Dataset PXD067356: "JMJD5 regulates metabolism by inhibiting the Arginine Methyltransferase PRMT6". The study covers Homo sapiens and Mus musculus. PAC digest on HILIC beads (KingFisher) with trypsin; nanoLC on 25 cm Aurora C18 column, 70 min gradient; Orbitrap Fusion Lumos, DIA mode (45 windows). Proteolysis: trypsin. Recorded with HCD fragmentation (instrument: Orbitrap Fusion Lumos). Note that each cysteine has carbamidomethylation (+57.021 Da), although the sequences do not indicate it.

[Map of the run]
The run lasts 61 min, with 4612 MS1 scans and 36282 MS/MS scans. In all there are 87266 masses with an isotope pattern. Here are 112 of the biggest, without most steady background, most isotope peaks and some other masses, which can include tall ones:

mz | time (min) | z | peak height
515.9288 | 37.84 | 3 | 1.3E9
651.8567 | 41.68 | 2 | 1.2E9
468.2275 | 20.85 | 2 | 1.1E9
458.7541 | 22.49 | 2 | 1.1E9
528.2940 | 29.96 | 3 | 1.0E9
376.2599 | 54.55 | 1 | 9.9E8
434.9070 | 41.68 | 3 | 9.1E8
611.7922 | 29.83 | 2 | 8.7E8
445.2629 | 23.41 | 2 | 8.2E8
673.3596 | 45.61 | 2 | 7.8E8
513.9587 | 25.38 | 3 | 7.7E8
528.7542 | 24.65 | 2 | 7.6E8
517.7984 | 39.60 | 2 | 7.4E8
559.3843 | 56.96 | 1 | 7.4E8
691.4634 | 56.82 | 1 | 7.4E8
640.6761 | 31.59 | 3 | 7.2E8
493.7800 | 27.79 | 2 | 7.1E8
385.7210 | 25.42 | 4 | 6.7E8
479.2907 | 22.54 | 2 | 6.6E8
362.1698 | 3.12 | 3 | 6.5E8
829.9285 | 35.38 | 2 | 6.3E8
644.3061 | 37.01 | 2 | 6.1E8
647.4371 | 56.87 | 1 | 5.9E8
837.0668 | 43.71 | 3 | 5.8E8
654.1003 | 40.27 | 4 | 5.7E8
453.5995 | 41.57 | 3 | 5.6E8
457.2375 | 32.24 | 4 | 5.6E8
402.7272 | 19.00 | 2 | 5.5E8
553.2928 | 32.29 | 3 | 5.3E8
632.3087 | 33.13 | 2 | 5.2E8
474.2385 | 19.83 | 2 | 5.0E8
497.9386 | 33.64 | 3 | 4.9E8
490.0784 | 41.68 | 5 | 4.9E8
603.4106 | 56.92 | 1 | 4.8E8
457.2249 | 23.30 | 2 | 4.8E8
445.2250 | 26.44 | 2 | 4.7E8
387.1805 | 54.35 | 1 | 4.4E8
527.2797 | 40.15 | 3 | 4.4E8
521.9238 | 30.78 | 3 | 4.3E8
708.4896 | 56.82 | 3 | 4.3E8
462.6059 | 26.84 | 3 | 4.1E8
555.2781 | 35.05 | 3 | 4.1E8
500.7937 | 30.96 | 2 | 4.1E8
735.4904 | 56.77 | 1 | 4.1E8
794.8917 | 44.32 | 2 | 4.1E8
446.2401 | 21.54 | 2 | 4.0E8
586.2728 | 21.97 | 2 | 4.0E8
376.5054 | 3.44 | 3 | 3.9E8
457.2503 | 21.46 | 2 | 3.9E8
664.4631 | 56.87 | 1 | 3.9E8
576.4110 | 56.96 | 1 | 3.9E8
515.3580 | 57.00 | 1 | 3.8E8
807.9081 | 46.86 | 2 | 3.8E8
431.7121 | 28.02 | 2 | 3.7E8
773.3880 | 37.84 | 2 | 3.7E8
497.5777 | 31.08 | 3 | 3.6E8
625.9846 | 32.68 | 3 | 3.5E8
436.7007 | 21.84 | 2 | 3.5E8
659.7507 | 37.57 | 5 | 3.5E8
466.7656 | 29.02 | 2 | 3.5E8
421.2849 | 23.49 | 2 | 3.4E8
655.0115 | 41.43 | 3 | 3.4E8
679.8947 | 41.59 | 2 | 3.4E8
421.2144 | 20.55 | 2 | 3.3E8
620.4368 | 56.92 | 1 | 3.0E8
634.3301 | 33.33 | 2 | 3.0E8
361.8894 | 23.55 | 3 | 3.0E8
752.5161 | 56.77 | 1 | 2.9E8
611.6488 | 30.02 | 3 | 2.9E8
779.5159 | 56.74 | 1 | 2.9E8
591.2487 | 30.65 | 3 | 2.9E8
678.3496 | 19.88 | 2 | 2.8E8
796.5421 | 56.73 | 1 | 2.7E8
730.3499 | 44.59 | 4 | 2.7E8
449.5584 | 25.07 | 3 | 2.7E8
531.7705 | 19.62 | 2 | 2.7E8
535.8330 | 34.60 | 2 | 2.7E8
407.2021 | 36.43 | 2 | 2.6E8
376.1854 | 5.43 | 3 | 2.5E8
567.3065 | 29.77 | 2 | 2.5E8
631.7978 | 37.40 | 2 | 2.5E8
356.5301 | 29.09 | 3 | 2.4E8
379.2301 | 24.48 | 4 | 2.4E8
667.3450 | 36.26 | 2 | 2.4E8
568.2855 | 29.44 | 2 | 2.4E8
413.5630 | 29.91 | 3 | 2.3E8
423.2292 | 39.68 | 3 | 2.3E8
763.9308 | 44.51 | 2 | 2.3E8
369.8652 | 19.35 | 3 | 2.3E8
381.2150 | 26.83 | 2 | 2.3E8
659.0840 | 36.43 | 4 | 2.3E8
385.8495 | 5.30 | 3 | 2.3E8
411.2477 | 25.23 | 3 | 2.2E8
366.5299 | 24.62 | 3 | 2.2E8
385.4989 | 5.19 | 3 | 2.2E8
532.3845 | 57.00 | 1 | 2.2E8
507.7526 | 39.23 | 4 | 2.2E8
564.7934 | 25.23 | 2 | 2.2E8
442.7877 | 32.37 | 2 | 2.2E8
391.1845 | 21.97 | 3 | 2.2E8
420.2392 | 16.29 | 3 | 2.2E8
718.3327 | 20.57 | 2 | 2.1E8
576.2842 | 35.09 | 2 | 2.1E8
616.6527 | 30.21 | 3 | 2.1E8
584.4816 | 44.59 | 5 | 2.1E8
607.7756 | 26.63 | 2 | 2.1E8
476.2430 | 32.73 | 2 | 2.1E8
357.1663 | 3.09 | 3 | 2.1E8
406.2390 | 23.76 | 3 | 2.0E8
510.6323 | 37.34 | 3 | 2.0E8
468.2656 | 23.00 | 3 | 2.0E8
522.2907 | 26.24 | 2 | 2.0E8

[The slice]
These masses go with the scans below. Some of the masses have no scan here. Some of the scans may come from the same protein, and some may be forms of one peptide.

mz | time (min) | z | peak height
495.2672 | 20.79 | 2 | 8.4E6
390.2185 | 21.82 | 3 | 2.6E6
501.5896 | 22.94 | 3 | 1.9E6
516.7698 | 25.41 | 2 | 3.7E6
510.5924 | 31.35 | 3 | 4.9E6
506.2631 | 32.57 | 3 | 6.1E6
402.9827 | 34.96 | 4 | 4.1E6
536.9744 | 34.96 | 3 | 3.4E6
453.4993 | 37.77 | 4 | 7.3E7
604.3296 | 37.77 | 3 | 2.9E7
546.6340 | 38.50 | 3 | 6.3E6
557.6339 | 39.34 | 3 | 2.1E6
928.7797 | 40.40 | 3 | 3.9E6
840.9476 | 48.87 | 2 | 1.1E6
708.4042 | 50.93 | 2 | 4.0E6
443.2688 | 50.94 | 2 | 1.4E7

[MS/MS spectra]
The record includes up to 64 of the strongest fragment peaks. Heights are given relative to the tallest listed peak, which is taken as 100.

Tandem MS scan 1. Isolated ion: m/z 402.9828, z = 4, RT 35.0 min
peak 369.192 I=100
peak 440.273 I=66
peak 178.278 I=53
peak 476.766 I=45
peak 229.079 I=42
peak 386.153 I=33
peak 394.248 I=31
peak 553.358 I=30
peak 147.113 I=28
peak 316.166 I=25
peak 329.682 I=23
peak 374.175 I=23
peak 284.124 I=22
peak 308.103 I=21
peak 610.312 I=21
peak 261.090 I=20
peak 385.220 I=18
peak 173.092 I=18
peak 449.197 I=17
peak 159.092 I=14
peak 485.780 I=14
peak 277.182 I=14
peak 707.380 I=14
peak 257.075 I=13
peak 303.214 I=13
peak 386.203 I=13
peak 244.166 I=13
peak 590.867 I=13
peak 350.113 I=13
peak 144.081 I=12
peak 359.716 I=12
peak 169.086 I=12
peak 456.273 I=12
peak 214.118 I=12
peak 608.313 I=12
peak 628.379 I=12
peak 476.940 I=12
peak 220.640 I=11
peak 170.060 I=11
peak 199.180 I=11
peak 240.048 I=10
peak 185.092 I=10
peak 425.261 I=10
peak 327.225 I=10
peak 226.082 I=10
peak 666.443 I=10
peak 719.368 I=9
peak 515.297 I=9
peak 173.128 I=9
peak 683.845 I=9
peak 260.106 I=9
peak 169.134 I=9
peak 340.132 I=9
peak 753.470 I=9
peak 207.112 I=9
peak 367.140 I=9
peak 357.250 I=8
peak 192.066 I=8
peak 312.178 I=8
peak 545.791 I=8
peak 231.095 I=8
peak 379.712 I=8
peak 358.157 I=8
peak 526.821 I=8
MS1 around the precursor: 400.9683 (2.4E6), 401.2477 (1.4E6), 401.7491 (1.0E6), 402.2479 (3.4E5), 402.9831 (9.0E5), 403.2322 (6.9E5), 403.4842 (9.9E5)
Call: NQWSRIASLLHRK (99%)
From: Cell division cycle 5-like protein (CDC5L, Q99459)
Annotated peaks: y1 = 147.113, Imm-W = 159.092, y3++ = 220.640, b2-NH3 = 226.082, y4++ = 277.182, y2 = 303.214, y10+++ = 394.248, y3 = 440.273, y11+++ = 456.273, y4 = 553.358, y10++ = 590.867, y5 = 666.443, y6 = 753.470

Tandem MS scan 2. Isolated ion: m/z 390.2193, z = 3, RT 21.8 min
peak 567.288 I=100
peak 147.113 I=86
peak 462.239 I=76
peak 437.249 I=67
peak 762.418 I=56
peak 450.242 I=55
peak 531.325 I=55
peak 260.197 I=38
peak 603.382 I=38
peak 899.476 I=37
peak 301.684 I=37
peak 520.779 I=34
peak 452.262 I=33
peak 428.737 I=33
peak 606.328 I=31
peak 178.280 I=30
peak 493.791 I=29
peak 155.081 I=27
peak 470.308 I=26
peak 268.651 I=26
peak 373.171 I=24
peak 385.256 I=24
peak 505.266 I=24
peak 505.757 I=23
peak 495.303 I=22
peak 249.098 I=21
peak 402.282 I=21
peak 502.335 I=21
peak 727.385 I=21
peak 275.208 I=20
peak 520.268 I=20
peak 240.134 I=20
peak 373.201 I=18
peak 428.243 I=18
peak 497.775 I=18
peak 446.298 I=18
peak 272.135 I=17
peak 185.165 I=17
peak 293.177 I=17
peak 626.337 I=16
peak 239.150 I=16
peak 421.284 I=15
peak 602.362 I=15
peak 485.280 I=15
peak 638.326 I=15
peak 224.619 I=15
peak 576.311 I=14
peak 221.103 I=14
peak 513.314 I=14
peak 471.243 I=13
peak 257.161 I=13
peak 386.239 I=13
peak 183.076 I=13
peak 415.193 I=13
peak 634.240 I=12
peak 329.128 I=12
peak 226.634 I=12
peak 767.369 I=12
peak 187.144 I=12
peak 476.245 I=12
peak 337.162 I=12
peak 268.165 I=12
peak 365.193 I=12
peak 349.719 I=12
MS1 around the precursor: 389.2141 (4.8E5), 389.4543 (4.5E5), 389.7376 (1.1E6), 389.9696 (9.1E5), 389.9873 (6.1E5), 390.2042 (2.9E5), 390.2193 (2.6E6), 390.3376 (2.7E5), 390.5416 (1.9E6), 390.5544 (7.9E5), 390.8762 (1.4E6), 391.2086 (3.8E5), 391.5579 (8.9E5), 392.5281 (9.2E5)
Call: (pyro)-QAIRDAERVK (99%)
From: Cell division cycle 5-like protein (CDC5L, Q99459)
Annotated peaks: y1 = 147.113, a2 = 155.081, b2 = 183.076, b4++ = 226.634, y4-H2O++ = 257.161, a3 = 268.165, int(RD) = 272.135, y5++ = 301.684, y3-NH3 = 385.256, y3 = 402.282, y7-H2O++ = 428.243, y7-NH3++ = 428.737, y7++ = 437.249, b4 = 452.262, b8++ = 462.239, y8-NH3++ = 485.280, y8++ = 493.791, y4-H2O = 513.314, y4 = 531.325, b5 = 567.288, y5 = 602.362, b6 = 638.326, b7 = 767.369
Probable co-eluting peptide: AAQHGVCSVLK [z=3] - y2 = 260.197, y4 = 446.298, y5 = 606.328, y7 = 762.418, y8 = 899.476

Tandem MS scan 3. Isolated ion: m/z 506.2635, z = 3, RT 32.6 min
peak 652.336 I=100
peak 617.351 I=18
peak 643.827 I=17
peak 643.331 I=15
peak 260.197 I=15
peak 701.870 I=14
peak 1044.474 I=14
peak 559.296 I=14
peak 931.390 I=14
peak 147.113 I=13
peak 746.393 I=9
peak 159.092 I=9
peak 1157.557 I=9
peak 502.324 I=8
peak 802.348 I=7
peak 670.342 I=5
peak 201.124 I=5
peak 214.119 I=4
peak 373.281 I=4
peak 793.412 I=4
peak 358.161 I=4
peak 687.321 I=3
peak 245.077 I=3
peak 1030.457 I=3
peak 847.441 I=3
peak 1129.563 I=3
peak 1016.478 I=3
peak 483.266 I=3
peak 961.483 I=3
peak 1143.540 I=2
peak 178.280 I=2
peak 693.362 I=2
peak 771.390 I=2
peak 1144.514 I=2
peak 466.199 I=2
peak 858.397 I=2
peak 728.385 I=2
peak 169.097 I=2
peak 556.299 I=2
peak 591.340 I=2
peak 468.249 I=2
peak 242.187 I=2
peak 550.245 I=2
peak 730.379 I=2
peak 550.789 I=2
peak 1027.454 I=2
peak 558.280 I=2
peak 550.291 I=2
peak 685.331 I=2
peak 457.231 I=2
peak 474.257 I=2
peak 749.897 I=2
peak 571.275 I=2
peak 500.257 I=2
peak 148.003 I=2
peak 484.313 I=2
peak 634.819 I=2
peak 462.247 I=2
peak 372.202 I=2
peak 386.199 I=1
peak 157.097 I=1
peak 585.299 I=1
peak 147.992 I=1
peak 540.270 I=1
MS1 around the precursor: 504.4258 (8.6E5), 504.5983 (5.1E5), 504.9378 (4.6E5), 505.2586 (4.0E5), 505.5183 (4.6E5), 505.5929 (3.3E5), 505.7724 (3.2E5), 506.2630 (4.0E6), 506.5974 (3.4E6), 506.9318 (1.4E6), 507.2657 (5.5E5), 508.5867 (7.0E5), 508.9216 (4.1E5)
Call: GGVWRNTEDEILK (99%)
From: Cell division cycle 5-like protein (CDC5L, Q99459)
Annotated peaks: y1 = 147.113, int(GV) = 157.097, Imm-W = 159.092, b3 = 214.119, y2-H2O = 242.187, int(ED) = 245.077, y2 = 260.197, int(DEI) = 358.161, int(RNT) = 372.202, y3 = 373.281, b7++ = 386.199, int(WRN) = 457.231, y11+++ = 468.249, y4-H2O = 484.313, precursor-H2O+++ = 500.257, y4 = 502.324, y9-H2O++ = 550.291, y9-NH3++ = 550.789, b5 = 556.299, int(WRNT) = 558.280, y9++ = 559.296, y5 = 617.351, y10-H2O++ = 643.331, y10-NH3++ = 643.827, y10++ = 652.336, b6 = 670.342, y11-NH3++ = 693.362, y11++ = 701.870, y6-H2O = 728.385, y12++ = 730.379, y6 = 746.393, b7 = 771.390, y7 = 847.441, y8 = 961.483

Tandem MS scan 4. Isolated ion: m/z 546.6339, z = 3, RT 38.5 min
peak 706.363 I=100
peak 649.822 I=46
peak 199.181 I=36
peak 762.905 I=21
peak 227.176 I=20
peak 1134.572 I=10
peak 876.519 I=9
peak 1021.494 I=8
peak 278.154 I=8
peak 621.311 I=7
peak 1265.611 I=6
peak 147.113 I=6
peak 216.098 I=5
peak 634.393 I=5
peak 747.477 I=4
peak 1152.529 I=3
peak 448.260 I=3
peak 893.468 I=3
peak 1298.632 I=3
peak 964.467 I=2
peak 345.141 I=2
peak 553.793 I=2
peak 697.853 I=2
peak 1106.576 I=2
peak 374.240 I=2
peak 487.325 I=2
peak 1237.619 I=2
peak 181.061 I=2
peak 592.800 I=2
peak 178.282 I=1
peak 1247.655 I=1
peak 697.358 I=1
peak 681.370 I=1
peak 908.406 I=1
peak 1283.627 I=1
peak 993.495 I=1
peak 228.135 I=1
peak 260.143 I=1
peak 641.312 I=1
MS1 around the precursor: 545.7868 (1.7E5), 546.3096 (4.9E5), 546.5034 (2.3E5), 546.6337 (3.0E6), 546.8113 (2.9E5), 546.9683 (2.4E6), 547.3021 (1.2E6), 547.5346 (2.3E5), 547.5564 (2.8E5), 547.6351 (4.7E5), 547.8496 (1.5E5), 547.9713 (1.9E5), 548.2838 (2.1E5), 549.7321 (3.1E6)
Call: ILLGGYQSRAMGLMK (99%)
From: Cell division cycle 5-like protein (CDC5L, Q99459)
Annotated peaks: y1 = 147.113, a2 = 199.181, int(QS) = 216.098, b2 = 227.176, int(LGG) = 228.135, y2-H2O = 260.143, y2 = 278.154, y4 = 448.260, y10++ = 592.800, y11++ = 621.311, y12-NH3++ = 641.312, y12++ = 649.822, y13-H2O++ = 697.358, y13-NH3++ = 697.853, y13++ = 706.363, y14++ = 762.905, y8 = 893.468, b12 = 1247.655, y12 = 1298.632

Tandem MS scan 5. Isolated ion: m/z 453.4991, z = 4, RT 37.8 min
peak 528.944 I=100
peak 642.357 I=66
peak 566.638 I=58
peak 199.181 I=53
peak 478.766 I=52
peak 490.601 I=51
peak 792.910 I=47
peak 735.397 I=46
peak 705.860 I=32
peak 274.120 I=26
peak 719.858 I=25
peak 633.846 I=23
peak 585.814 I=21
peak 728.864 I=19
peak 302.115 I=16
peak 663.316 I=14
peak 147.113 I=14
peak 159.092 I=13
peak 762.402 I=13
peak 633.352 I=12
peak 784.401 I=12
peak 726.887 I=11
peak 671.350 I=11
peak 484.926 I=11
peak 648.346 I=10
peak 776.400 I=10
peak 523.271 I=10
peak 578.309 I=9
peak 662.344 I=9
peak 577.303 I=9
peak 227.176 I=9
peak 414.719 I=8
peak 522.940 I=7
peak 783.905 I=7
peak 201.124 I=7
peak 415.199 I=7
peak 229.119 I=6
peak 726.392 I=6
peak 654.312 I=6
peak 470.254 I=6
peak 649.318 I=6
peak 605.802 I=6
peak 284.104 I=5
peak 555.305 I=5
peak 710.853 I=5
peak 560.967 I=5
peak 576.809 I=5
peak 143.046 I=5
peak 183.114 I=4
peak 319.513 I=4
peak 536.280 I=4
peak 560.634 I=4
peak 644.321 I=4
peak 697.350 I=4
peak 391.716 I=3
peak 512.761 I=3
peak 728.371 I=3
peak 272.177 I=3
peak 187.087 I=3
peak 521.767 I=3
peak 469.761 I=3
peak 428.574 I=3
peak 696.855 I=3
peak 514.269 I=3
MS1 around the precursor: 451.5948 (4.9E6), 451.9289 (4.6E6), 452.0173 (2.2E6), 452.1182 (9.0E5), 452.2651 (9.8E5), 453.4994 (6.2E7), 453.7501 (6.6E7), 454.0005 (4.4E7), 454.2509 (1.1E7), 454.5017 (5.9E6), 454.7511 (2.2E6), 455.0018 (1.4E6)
Call: LLDWLVDRRHCSLK (99%)
From: CDK5 regulatory subunit-associated protein 3 (CDK5RAP3, Q96JB5)
Annotated peaks: y1 = 147.113, Imm-W = 159.092, int(SL-H2O) = 183.114, a2 = 199.181, int(SL) = 201.124, b2 = 227.176, int(LD) = 229.119, int(DW-CO) = 274.120, int(DW) = 302.115, y7+++ = 319.513, int(LDW) = 415.199, y10+++ = 428.574, y7-H2O++ = 469.761, y7-NH3++ = 470.254, y7++ = 478.766, y11+++ = 490.601, int(DWLV) = 514.269, y12+++ = 528.944, y8++ = 536.280, y13+++ = 566.638, y9-H2O++ = 576.809, y9-NH3++ = 577.303, y9++ = 585.814, y10-H2O++ = 633.352, y10-NH3++ = 633.846, y10++ = 642.357, y5 = 644.321, y11-H2O++ = 726.392, y11-NH3++ = 726.887, y11++ = 735.397, b12++ = 776.400, y12-H2O++ = 783.905, y12-NH3++ = 784.401, y12++ = 792.910

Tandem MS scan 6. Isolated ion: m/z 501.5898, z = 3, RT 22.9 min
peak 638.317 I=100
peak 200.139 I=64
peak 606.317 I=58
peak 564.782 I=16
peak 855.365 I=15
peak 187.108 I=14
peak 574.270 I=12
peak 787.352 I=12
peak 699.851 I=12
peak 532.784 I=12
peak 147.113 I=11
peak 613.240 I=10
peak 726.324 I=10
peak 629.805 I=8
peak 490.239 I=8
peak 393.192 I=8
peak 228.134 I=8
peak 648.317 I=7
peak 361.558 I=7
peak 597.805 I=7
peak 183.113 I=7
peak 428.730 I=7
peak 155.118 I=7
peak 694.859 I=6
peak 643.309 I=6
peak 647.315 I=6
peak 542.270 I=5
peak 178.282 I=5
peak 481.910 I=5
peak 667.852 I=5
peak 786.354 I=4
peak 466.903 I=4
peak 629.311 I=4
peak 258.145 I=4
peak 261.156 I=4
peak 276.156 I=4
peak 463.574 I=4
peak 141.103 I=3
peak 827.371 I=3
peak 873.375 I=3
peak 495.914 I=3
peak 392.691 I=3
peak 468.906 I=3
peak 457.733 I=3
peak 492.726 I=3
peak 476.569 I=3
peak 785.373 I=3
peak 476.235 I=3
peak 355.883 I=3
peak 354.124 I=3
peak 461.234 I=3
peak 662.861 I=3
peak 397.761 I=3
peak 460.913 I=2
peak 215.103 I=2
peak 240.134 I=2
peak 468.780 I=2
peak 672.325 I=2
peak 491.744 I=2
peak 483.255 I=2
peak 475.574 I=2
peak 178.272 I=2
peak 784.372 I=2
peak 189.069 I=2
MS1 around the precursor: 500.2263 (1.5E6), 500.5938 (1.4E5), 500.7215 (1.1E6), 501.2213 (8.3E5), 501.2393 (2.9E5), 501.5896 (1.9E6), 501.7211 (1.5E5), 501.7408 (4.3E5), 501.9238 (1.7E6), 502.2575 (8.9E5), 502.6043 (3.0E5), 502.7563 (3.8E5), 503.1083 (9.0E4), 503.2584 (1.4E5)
Call: NIFGRYSSQRM(ox)K (90%)
From: CDK5 regulatory subunit-associated protein 3 (CDK5RAP3, Q96JB5)
Annotated peaks: y1 = 147.113, a2 = 200.139, b2 = 228.134, y11+++ = 463.574, precursor-NH3+++ = 495.914, y9-CH4SO++ = 532.784, y9++ = 564.782, y10-CH4SO++ = 606.317, y10-H2O++ = 629.311, y10-NH3++ = 629.805, y10++ = 638.317, y5-NH3 = 648.317, y11-CH4SO++ = 662.861, y11++ = 694.859

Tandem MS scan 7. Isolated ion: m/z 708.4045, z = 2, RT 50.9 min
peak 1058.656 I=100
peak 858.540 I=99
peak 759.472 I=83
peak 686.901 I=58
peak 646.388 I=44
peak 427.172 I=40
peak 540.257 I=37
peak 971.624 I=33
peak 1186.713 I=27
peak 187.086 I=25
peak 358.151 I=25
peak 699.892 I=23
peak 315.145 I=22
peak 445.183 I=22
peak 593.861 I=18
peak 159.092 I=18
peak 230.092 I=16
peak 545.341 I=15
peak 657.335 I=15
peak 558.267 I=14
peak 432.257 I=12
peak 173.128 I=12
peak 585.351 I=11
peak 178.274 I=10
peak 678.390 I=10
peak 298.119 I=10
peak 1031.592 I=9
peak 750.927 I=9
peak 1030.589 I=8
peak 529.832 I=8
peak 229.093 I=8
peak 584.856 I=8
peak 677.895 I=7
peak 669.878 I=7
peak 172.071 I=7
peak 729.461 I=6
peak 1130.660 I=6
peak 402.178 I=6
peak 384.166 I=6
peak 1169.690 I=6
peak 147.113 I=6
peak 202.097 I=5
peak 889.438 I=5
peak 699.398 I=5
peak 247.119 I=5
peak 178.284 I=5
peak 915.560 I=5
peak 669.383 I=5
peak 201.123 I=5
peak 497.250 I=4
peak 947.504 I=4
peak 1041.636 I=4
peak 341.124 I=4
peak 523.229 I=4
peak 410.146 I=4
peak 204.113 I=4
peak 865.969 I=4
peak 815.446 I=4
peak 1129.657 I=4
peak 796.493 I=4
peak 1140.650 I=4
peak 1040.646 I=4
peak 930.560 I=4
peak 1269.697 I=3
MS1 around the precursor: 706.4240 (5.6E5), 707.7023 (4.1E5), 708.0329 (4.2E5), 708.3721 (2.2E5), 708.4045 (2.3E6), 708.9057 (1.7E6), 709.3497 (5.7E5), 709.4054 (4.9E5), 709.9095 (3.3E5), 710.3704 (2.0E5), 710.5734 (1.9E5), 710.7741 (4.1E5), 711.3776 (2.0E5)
Call: (carb)-WQSLVLTIREK (90%)
From: CDK5 regulatory subunit-associated protein 3 (CDK5RAP3, Q96JB5)
Annotated peaks: y1 = 147.113, Imm-W = 159.092, int(SL-CO) = 173.128, int(SL) = 201.123, a1 = 202.097, b1 = 230.092, b2-NH3 = 341.124, b2 = 358.151, b3-H2O = 427.172, y3 = 432.257, b3 = 445.183, y9++ = 529.832, b4-H2O = 540.257, y4 = 545.341, b4 = 558.267, y10-H2O++ = 584.856, y10-NH3++ = 585.351, y10++ = 593.861, y5 = 646.388, b5 = 657.335, precursor-H2O++ = 699.398, precursor-NH3++ = 699.892, y6 = 759.472, y7 = 858.540, y8 = 971.624, y9-H2O = 1040.646, y9-NH3 = 1041.636, y9 = 1058.656, b9 = 1140.650, y10-NH3 = 1169.690, y10 = 1186.713, b10 = 1269.697

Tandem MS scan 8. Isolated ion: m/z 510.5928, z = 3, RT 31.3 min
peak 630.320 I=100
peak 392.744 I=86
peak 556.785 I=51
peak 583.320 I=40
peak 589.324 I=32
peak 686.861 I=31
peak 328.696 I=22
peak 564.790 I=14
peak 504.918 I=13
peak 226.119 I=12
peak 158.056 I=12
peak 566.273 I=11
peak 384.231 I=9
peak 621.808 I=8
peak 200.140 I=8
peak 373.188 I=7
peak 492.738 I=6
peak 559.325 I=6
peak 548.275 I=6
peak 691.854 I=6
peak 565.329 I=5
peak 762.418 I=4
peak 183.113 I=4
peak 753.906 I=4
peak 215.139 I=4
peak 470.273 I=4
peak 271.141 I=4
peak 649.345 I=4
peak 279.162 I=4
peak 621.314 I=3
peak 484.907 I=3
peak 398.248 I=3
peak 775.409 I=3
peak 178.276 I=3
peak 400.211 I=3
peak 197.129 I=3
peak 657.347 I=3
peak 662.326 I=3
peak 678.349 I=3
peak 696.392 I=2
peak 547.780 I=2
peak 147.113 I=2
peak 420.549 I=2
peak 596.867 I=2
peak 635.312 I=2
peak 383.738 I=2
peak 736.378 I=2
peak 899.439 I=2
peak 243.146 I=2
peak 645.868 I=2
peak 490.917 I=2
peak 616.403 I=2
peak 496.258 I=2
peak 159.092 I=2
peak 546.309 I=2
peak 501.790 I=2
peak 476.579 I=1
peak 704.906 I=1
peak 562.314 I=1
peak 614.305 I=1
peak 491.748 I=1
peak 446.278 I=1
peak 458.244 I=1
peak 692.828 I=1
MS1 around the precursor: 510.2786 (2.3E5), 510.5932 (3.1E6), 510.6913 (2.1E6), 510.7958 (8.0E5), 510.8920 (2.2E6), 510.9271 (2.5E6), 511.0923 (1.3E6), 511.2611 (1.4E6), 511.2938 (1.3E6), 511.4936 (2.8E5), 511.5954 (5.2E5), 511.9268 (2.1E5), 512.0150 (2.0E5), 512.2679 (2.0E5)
Call: (carb)-NIFGRYSSQRMK (90%)
From: CDK5 regulatory subunit-associated protein 3 (CDK5RAP3, Q96JB5)
Annotated peaks: y1 = 147.113, b1 = 158.056, a2 = 243.146, b2 = 271.141, y10+++ = 420.549, y11+++ = 458.244, precursor-NH3+++ = 504.918, y9-H2O++ = 547.780, y9-NH3++ = 548.275, y9++ = 556.785, y4 = 562.314, b5-NH3 = 614.305, y10-H2O++ = 621.314, y10-NH3++ = 621.808, y10++ = 630.320, y5 = 649.345, y11-NH3++ = 678.349, y11++ = 686.861, y6 = 736.378, y7 = 899.439

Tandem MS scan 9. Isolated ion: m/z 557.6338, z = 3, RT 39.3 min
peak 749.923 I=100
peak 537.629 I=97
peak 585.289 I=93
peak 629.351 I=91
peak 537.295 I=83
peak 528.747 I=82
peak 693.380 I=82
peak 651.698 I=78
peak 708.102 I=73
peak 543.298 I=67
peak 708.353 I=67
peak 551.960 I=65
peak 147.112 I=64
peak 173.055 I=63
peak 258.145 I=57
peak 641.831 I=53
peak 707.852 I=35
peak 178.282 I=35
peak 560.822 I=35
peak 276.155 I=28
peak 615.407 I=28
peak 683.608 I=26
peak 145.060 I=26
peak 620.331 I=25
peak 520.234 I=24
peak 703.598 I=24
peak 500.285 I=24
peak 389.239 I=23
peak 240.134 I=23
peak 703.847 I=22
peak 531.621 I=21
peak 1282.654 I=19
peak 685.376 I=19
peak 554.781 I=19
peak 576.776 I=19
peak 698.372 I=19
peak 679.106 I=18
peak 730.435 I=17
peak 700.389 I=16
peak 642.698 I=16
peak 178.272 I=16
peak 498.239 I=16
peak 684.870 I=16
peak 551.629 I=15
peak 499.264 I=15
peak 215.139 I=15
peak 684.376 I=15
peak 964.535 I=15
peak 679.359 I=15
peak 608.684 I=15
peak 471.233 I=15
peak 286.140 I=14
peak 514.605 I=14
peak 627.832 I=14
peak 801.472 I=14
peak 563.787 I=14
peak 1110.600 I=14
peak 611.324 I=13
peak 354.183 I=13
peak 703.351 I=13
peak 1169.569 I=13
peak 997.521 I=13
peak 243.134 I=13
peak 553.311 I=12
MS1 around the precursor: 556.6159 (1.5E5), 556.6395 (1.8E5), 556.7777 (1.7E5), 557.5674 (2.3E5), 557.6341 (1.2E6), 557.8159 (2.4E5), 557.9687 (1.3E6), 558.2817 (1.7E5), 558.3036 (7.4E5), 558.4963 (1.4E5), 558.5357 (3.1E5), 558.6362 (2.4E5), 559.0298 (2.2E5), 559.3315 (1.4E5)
Call: (carb)-ELQHRYADLLLEK (90%)
From: Cell division cycle 5-like protein (CDC5L, Q99459)
Annotated peaks: a1 = 145.060, y1 = 147.112, b1 = 173.055, int(LE-CO) = 215.139, int(LE) = 243.134, a2 = 258.145, y2 = 276.155, b2 = 286.140, b5++ = 354.183, y3 = 389.239, b7++ = 471.233, y12+++ = 500.285, b8-NH3++ = 520.234, b8++ = 528.747, precursor-H2O+++ = 551.629, precursor-NH3+++ = 551.960, y9++ = 560.822, b9-NH3++ = 576.776, b9++ = 585.289, y5 = 615.407, y10++ = 629.351, b10++ = 641.831, y11-H2O++ = 684.376, y11-NH3++ = 684.870, y11-NH3++ M+1 = 685.376, y11++ = 693.380, b11++ = 698.372, y6 = 730.435, y12++ = 749.923, y7 = 801.472, y8 = 964.535, b9 = 1169.569, b10 = 1282.654

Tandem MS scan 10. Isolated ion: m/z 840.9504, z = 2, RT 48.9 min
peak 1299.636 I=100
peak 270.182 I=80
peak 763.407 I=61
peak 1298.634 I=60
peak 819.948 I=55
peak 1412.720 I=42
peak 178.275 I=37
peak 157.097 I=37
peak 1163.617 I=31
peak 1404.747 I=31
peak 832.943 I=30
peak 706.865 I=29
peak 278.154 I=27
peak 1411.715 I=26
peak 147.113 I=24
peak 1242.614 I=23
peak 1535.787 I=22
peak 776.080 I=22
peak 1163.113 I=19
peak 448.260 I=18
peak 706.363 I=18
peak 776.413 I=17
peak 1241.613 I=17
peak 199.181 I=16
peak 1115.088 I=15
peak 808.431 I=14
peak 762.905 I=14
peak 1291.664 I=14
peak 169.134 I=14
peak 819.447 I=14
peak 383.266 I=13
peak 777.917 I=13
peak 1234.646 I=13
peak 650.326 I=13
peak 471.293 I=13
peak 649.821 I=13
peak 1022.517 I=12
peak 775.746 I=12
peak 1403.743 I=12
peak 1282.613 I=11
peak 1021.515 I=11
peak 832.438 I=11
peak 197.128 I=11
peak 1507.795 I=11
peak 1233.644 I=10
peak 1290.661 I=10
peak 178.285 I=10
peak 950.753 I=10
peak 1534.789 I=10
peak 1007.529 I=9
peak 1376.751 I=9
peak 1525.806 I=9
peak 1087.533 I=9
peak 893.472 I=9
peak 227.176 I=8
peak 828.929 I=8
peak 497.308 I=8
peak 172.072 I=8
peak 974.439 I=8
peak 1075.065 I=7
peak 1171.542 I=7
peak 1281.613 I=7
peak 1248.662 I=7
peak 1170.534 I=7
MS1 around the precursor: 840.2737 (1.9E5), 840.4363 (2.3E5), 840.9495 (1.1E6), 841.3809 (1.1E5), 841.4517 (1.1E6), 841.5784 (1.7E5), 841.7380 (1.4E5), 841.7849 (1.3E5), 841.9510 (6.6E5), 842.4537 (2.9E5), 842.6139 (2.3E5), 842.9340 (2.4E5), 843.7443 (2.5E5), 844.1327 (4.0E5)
Relative to scan 4, the neutral mass is about 43.01 Da heavier. Recurring here: that scan's y1, y2, y4, y8, y12, y12++, y13++ and y14++. Shifted by that mass: scan 4's b2 to 270.182, b12 to 1290.661.
Call: (carb)-ILLGGYQSRAMGLMK (85%)
From: Cell division cycle 5-like protein (CDC5L, Q99459)
Annotated peaks: y1 = 147.113, b1 = 157.097, b2 = 270.182, y2 = 278.154, b3 = 383.266, y4 = 448.260, b5 = 497.308, y12++ = 649.821, y12++ M+1 = 650.326, y13++ = 706.363, y13++ M+1 = 706.865, y14++ = 762.905, precursor-NH3++ = 832.438, y8 = 893.472, b11 = 1233.644, b11 M+1 = 1234.646, y11 = 1241.613, y11 M+1 = 1242.614, y12-NH3 = 1281.613, y12-NH3 M+1 = 1282.613, b12 = 1290.661, b12 M+1 = 1291.664, y12 = 1298.634, b13 = 1403.743, y13 = 1411.715, y13 M+1 = 1412.720, b14 = 1534.789

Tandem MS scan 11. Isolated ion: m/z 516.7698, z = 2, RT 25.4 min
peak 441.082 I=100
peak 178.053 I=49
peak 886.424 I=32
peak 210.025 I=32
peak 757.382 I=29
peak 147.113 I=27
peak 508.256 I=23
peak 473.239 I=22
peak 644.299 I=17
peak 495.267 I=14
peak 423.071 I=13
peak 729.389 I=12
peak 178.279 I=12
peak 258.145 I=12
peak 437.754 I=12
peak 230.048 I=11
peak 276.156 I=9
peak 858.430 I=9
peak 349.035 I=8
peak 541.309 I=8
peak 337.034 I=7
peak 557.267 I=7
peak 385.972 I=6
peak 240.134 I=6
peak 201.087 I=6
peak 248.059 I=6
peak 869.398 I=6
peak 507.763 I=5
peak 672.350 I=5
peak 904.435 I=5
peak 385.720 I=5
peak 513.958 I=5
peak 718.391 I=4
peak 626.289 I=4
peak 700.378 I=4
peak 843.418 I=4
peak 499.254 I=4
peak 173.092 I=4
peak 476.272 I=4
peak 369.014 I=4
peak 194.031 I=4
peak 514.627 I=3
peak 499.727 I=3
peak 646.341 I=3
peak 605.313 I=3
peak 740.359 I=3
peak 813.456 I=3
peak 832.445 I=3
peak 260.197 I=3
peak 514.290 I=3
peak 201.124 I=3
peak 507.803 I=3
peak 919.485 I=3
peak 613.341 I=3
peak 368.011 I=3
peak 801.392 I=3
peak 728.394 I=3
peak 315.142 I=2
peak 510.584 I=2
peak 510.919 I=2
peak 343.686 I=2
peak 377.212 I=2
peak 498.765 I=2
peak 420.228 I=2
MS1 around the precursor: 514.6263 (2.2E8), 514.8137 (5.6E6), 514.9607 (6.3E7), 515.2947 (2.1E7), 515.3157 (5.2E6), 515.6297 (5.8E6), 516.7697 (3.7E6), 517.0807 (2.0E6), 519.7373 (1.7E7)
Call: (carb)-DRIESLEK (80%)
From: Cell division cycle 5-like protein (CDC5L, Q99459), if the peptide is right
Annotated peaks: y1 = 147.113, y2-H2O = 258.145, y2 = 276.156, b2 = 315.142, y7++ = 437.754, y4 = 476.272, precursor-H2O++ = 507.763, precursor-NH3++ = 508.256, b4 = 557.267, y5 = 605.313, b5-H2O = 626.289, b5 = 644.299, y6 = 718.391, a6 = 729.389, b6-NH3 = 740.359, b6 = 757.382, a7 = 858.430, b7-NH3 = 869.398, b7 = 886.424

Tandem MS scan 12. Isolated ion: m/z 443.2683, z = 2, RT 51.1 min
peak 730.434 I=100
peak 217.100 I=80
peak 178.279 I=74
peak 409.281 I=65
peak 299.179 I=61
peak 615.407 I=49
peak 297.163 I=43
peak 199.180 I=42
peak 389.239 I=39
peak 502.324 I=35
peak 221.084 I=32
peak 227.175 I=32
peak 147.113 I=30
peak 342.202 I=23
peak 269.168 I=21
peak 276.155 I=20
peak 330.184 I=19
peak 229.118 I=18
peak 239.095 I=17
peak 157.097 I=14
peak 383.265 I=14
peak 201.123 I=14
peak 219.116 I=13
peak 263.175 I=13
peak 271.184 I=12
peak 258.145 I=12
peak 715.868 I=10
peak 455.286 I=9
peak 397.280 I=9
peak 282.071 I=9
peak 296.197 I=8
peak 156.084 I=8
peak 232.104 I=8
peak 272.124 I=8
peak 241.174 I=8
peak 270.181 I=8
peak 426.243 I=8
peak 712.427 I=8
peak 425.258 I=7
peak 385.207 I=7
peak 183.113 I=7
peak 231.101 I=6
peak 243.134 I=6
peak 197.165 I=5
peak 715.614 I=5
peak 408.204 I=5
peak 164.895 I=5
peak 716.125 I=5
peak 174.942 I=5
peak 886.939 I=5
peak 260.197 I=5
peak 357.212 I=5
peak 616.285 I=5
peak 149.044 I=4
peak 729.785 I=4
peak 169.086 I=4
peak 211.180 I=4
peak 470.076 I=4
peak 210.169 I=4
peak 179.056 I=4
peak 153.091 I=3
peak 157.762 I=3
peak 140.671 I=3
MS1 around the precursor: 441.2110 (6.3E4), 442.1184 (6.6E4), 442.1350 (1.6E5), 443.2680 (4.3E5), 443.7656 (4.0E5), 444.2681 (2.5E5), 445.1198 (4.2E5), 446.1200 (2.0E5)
Call: (ac)-LDLLLEK (85%); or (ac)-IDILIEK (10%)
Mass alone cannot separate the I and L versions.
From: CDK5 regulatory subunit-associated protein 3 (CDK5RAP3, Q96JB5) (or a close relative)
Annotated peaks, assuming the first: y1 = 147.113, a2 = 243.134, y2-H2O = 258.145, y2 = 276.155, int(DLL) = 342.202, y3 = 389.239, int(DLLL) = 455.286, y4 = 502.324, y5 = 615.407, y6-H2O = 712.427, y6 = 730.434

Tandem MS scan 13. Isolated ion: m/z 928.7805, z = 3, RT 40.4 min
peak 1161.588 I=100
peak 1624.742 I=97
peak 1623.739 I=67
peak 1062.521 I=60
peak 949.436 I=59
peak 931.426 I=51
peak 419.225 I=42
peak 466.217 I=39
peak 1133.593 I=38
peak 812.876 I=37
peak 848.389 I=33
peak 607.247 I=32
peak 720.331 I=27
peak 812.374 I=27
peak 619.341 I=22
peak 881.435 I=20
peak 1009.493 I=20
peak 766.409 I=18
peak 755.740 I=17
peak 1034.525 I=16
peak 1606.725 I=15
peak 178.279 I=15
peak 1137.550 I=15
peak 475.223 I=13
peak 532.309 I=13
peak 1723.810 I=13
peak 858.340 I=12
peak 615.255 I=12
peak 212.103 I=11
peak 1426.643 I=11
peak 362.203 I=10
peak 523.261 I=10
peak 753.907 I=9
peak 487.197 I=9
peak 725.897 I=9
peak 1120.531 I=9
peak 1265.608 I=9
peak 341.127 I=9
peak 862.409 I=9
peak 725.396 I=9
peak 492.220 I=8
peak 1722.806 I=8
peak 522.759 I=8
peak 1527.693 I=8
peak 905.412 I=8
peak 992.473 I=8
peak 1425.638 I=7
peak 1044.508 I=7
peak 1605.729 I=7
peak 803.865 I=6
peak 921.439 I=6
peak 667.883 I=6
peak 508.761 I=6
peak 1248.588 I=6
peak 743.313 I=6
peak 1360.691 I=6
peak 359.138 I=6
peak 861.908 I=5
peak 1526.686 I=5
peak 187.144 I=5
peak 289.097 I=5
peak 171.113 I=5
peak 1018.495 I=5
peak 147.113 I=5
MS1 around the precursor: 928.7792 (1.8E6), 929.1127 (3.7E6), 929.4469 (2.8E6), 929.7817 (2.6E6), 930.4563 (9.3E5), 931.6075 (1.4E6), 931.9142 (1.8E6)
Call: RGYDDLQTIVPTCQQQDFSIGSQK (99%)
From: Max-like protein X (MLX, Q9UH92)
Annotated peaks: y1 = 147.113, int(IG) = 171.113, int(CQ) = 289.097, int(PTC-H2O) = 341.127, int(PTC) = 359.138, y3 = 362.203, y4 = 419.225, b8-H2O++ = 466.217, b8++ = 475.223, int(PTCQ) = 487.197, b4 = 492.220, b9-H2O++ = 522.759, b9-H2O++ M+1 = 523.261, y5 = 532.309, b5 = 607.247, int(PTCQQ) = 615.255, y6 = 619.341, b6 = 720.331, int(PTCQQQ) = 743.313, y7 = 766.409, y14-NH3++ = 803.865, y14++ = 812.374, y14++ M+1 = 812.876, b7 = 848.389, y15++ = 861.908, y15++ M+1 = 862.409, y8 = 881.435, a8 = 921.439, b8-H2O = 931.426, b8 = 949.436, y9-NH3 = 992.473, y9 = 1009.493, a9 = 1034.525, b9-H2O = 1044.508, b9 = 1062.521, y10-NH3 = 1120.531, a10 = 1133.593, y10 = 1137.550, b10 = 1161.588, y11-NH3 = 1248.588, y11 = 1265.608, y12 = 1425.638, y12 M+1 = 1426.643, y13 = 1526.686, y13 M+1 = 1527.693, y14-H2O = 1605.729, y14-NH3 = 1606.725, y14 = 1623.739, y14 M+1 = 1624.742, y15 = 1722.806, y15 M+1 = 1723.810

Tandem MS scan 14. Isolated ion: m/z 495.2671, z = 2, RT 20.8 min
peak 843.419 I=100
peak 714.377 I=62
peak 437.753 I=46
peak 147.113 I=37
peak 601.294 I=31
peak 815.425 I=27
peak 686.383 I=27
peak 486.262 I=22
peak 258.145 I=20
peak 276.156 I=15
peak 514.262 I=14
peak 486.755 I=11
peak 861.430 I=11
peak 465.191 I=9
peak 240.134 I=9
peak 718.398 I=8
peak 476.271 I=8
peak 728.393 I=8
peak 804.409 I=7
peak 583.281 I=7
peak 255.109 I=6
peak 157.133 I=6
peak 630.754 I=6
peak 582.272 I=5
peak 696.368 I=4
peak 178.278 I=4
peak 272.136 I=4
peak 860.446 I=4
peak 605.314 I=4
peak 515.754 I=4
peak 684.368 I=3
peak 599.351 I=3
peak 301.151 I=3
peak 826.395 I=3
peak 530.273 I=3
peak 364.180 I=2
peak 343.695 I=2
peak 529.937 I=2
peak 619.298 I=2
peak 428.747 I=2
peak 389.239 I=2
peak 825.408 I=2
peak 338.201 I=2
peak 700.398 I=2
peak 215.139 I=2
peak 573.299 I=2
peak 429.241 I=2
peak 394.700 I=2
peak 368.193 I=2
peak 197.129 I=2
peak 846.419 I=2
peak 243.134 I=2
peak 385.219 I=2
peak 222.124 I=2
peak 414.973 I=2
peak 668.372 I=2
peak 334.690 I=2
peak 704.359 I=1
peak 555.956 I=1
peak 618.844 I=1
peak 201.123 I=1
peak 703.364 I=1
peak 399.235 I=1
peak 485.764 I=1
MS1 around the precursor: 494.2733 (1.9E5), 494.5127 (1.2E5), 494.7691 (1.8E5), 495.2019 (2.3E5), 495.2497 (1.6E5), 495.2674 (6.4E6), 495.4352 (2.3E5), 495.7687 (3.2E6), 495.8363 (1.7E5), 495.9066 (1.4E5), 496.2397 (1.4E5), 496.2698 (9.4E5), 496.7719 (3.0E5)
Call: DRIESLEK (99%)
From: Cell division cycle 5-like protein (CDC5L, Q99459)
Annotated peaks: y1 = 147.113, int(SL) = 201.123, int(IE-CO) = 215.139, int(IE) = 243.134, b2-NH3 = 255.109, y2-H2O = 258.145, b2 = 272.136, y2 = 276.156, b5++ = 301.151, b3-NH3 = 368.193, b3 = 385.219, y3 = 389.239, int(RIE) = 399.235, y7-H2O++ = 428.747, y7-NH3++ = 429.241, y7++ = 437.753, y4 = 476.271, precursor-H2O++ = 486.262, precursor-NH3++ = 486.755, b4 = 514.262, a5 = 573.299, b5-H2O = 583.281, b5 = 601.294, y5 = 605.314, a6 = 686.383, b6-H2O = 696.368, b6 = 714.377, y6 = 718.398, a7 = 815.425, b7-H2O = 825.408, b7-NH3 = 826.395, b7 = 843.419

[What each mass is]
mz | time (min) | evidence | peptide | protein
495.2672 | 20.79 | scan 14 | DRIESLEK | CDC5L
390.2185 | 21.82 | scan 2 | (pyro)-QAIRDAERVK | CDC5L
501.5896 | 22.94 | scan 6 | NIFGRYSSQRM(ox)K | CDK5RAP3
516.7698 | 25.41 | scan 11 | (carb)-DRIESLEK (uncertain) | CDC5L, if the peptide is right
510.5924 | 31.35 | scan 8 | (carb)-NIFGRYSSQRMK | CDK5RAP3
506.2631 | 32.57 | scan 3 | GGVWRNTEDEILK | CDC5L
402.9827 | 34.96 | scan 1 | NQWSRIASLLHRK | CDC5L
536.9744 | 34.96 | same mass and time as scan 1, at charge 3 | NQWSRIASLLHRK | CDC5L
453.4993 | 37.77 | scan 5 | LLDWLVDRRHCSLK | CDK5RAP3
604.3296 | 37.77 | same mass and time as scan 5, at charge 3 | LLDWLVDRRHCSLK | CDK5RAP3
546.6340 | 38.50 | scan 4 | ILLGGYQSRAMGLMK | CDC5L
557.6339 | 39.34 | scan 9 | (carb)-ELQHRYADLLLEK | CDC5L
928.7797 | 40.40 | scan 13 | RGYDDLQTIVPTCQQQDFSIGSQK | MLX
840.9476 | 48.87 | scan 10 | (carb)-ILLGGYQSRAMGLMK | CDC5L
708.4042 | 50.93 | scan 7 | (carb)-WQSLVLTIREK | CDK5RAP3
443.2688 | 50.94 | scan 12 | (ac)-LDLLLEK | CDK5RAP3 (or a close relative)

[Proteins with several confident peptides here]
- Scans 1, 2, 3, 4, 9, 10 and 14: 6 peptides of Cell division cycle 5-like protein (CDC5L, Q99459). These scans cover residues 8-20, 29-41, 523-532, 687-694, 719-733 and 783-795 of its 802 residues. Scan 11 may belong here too.
- Scans 5, 6, 7, 8 and 12: 4 peptides of CDK5 regulatory subunit-associated protein 3 (CDK5RAP3, Q96JB5). These scans cover residues 16-40, 84-95 and 472-478 of its 506 residues. 1 of the peptides could also come from a close relative.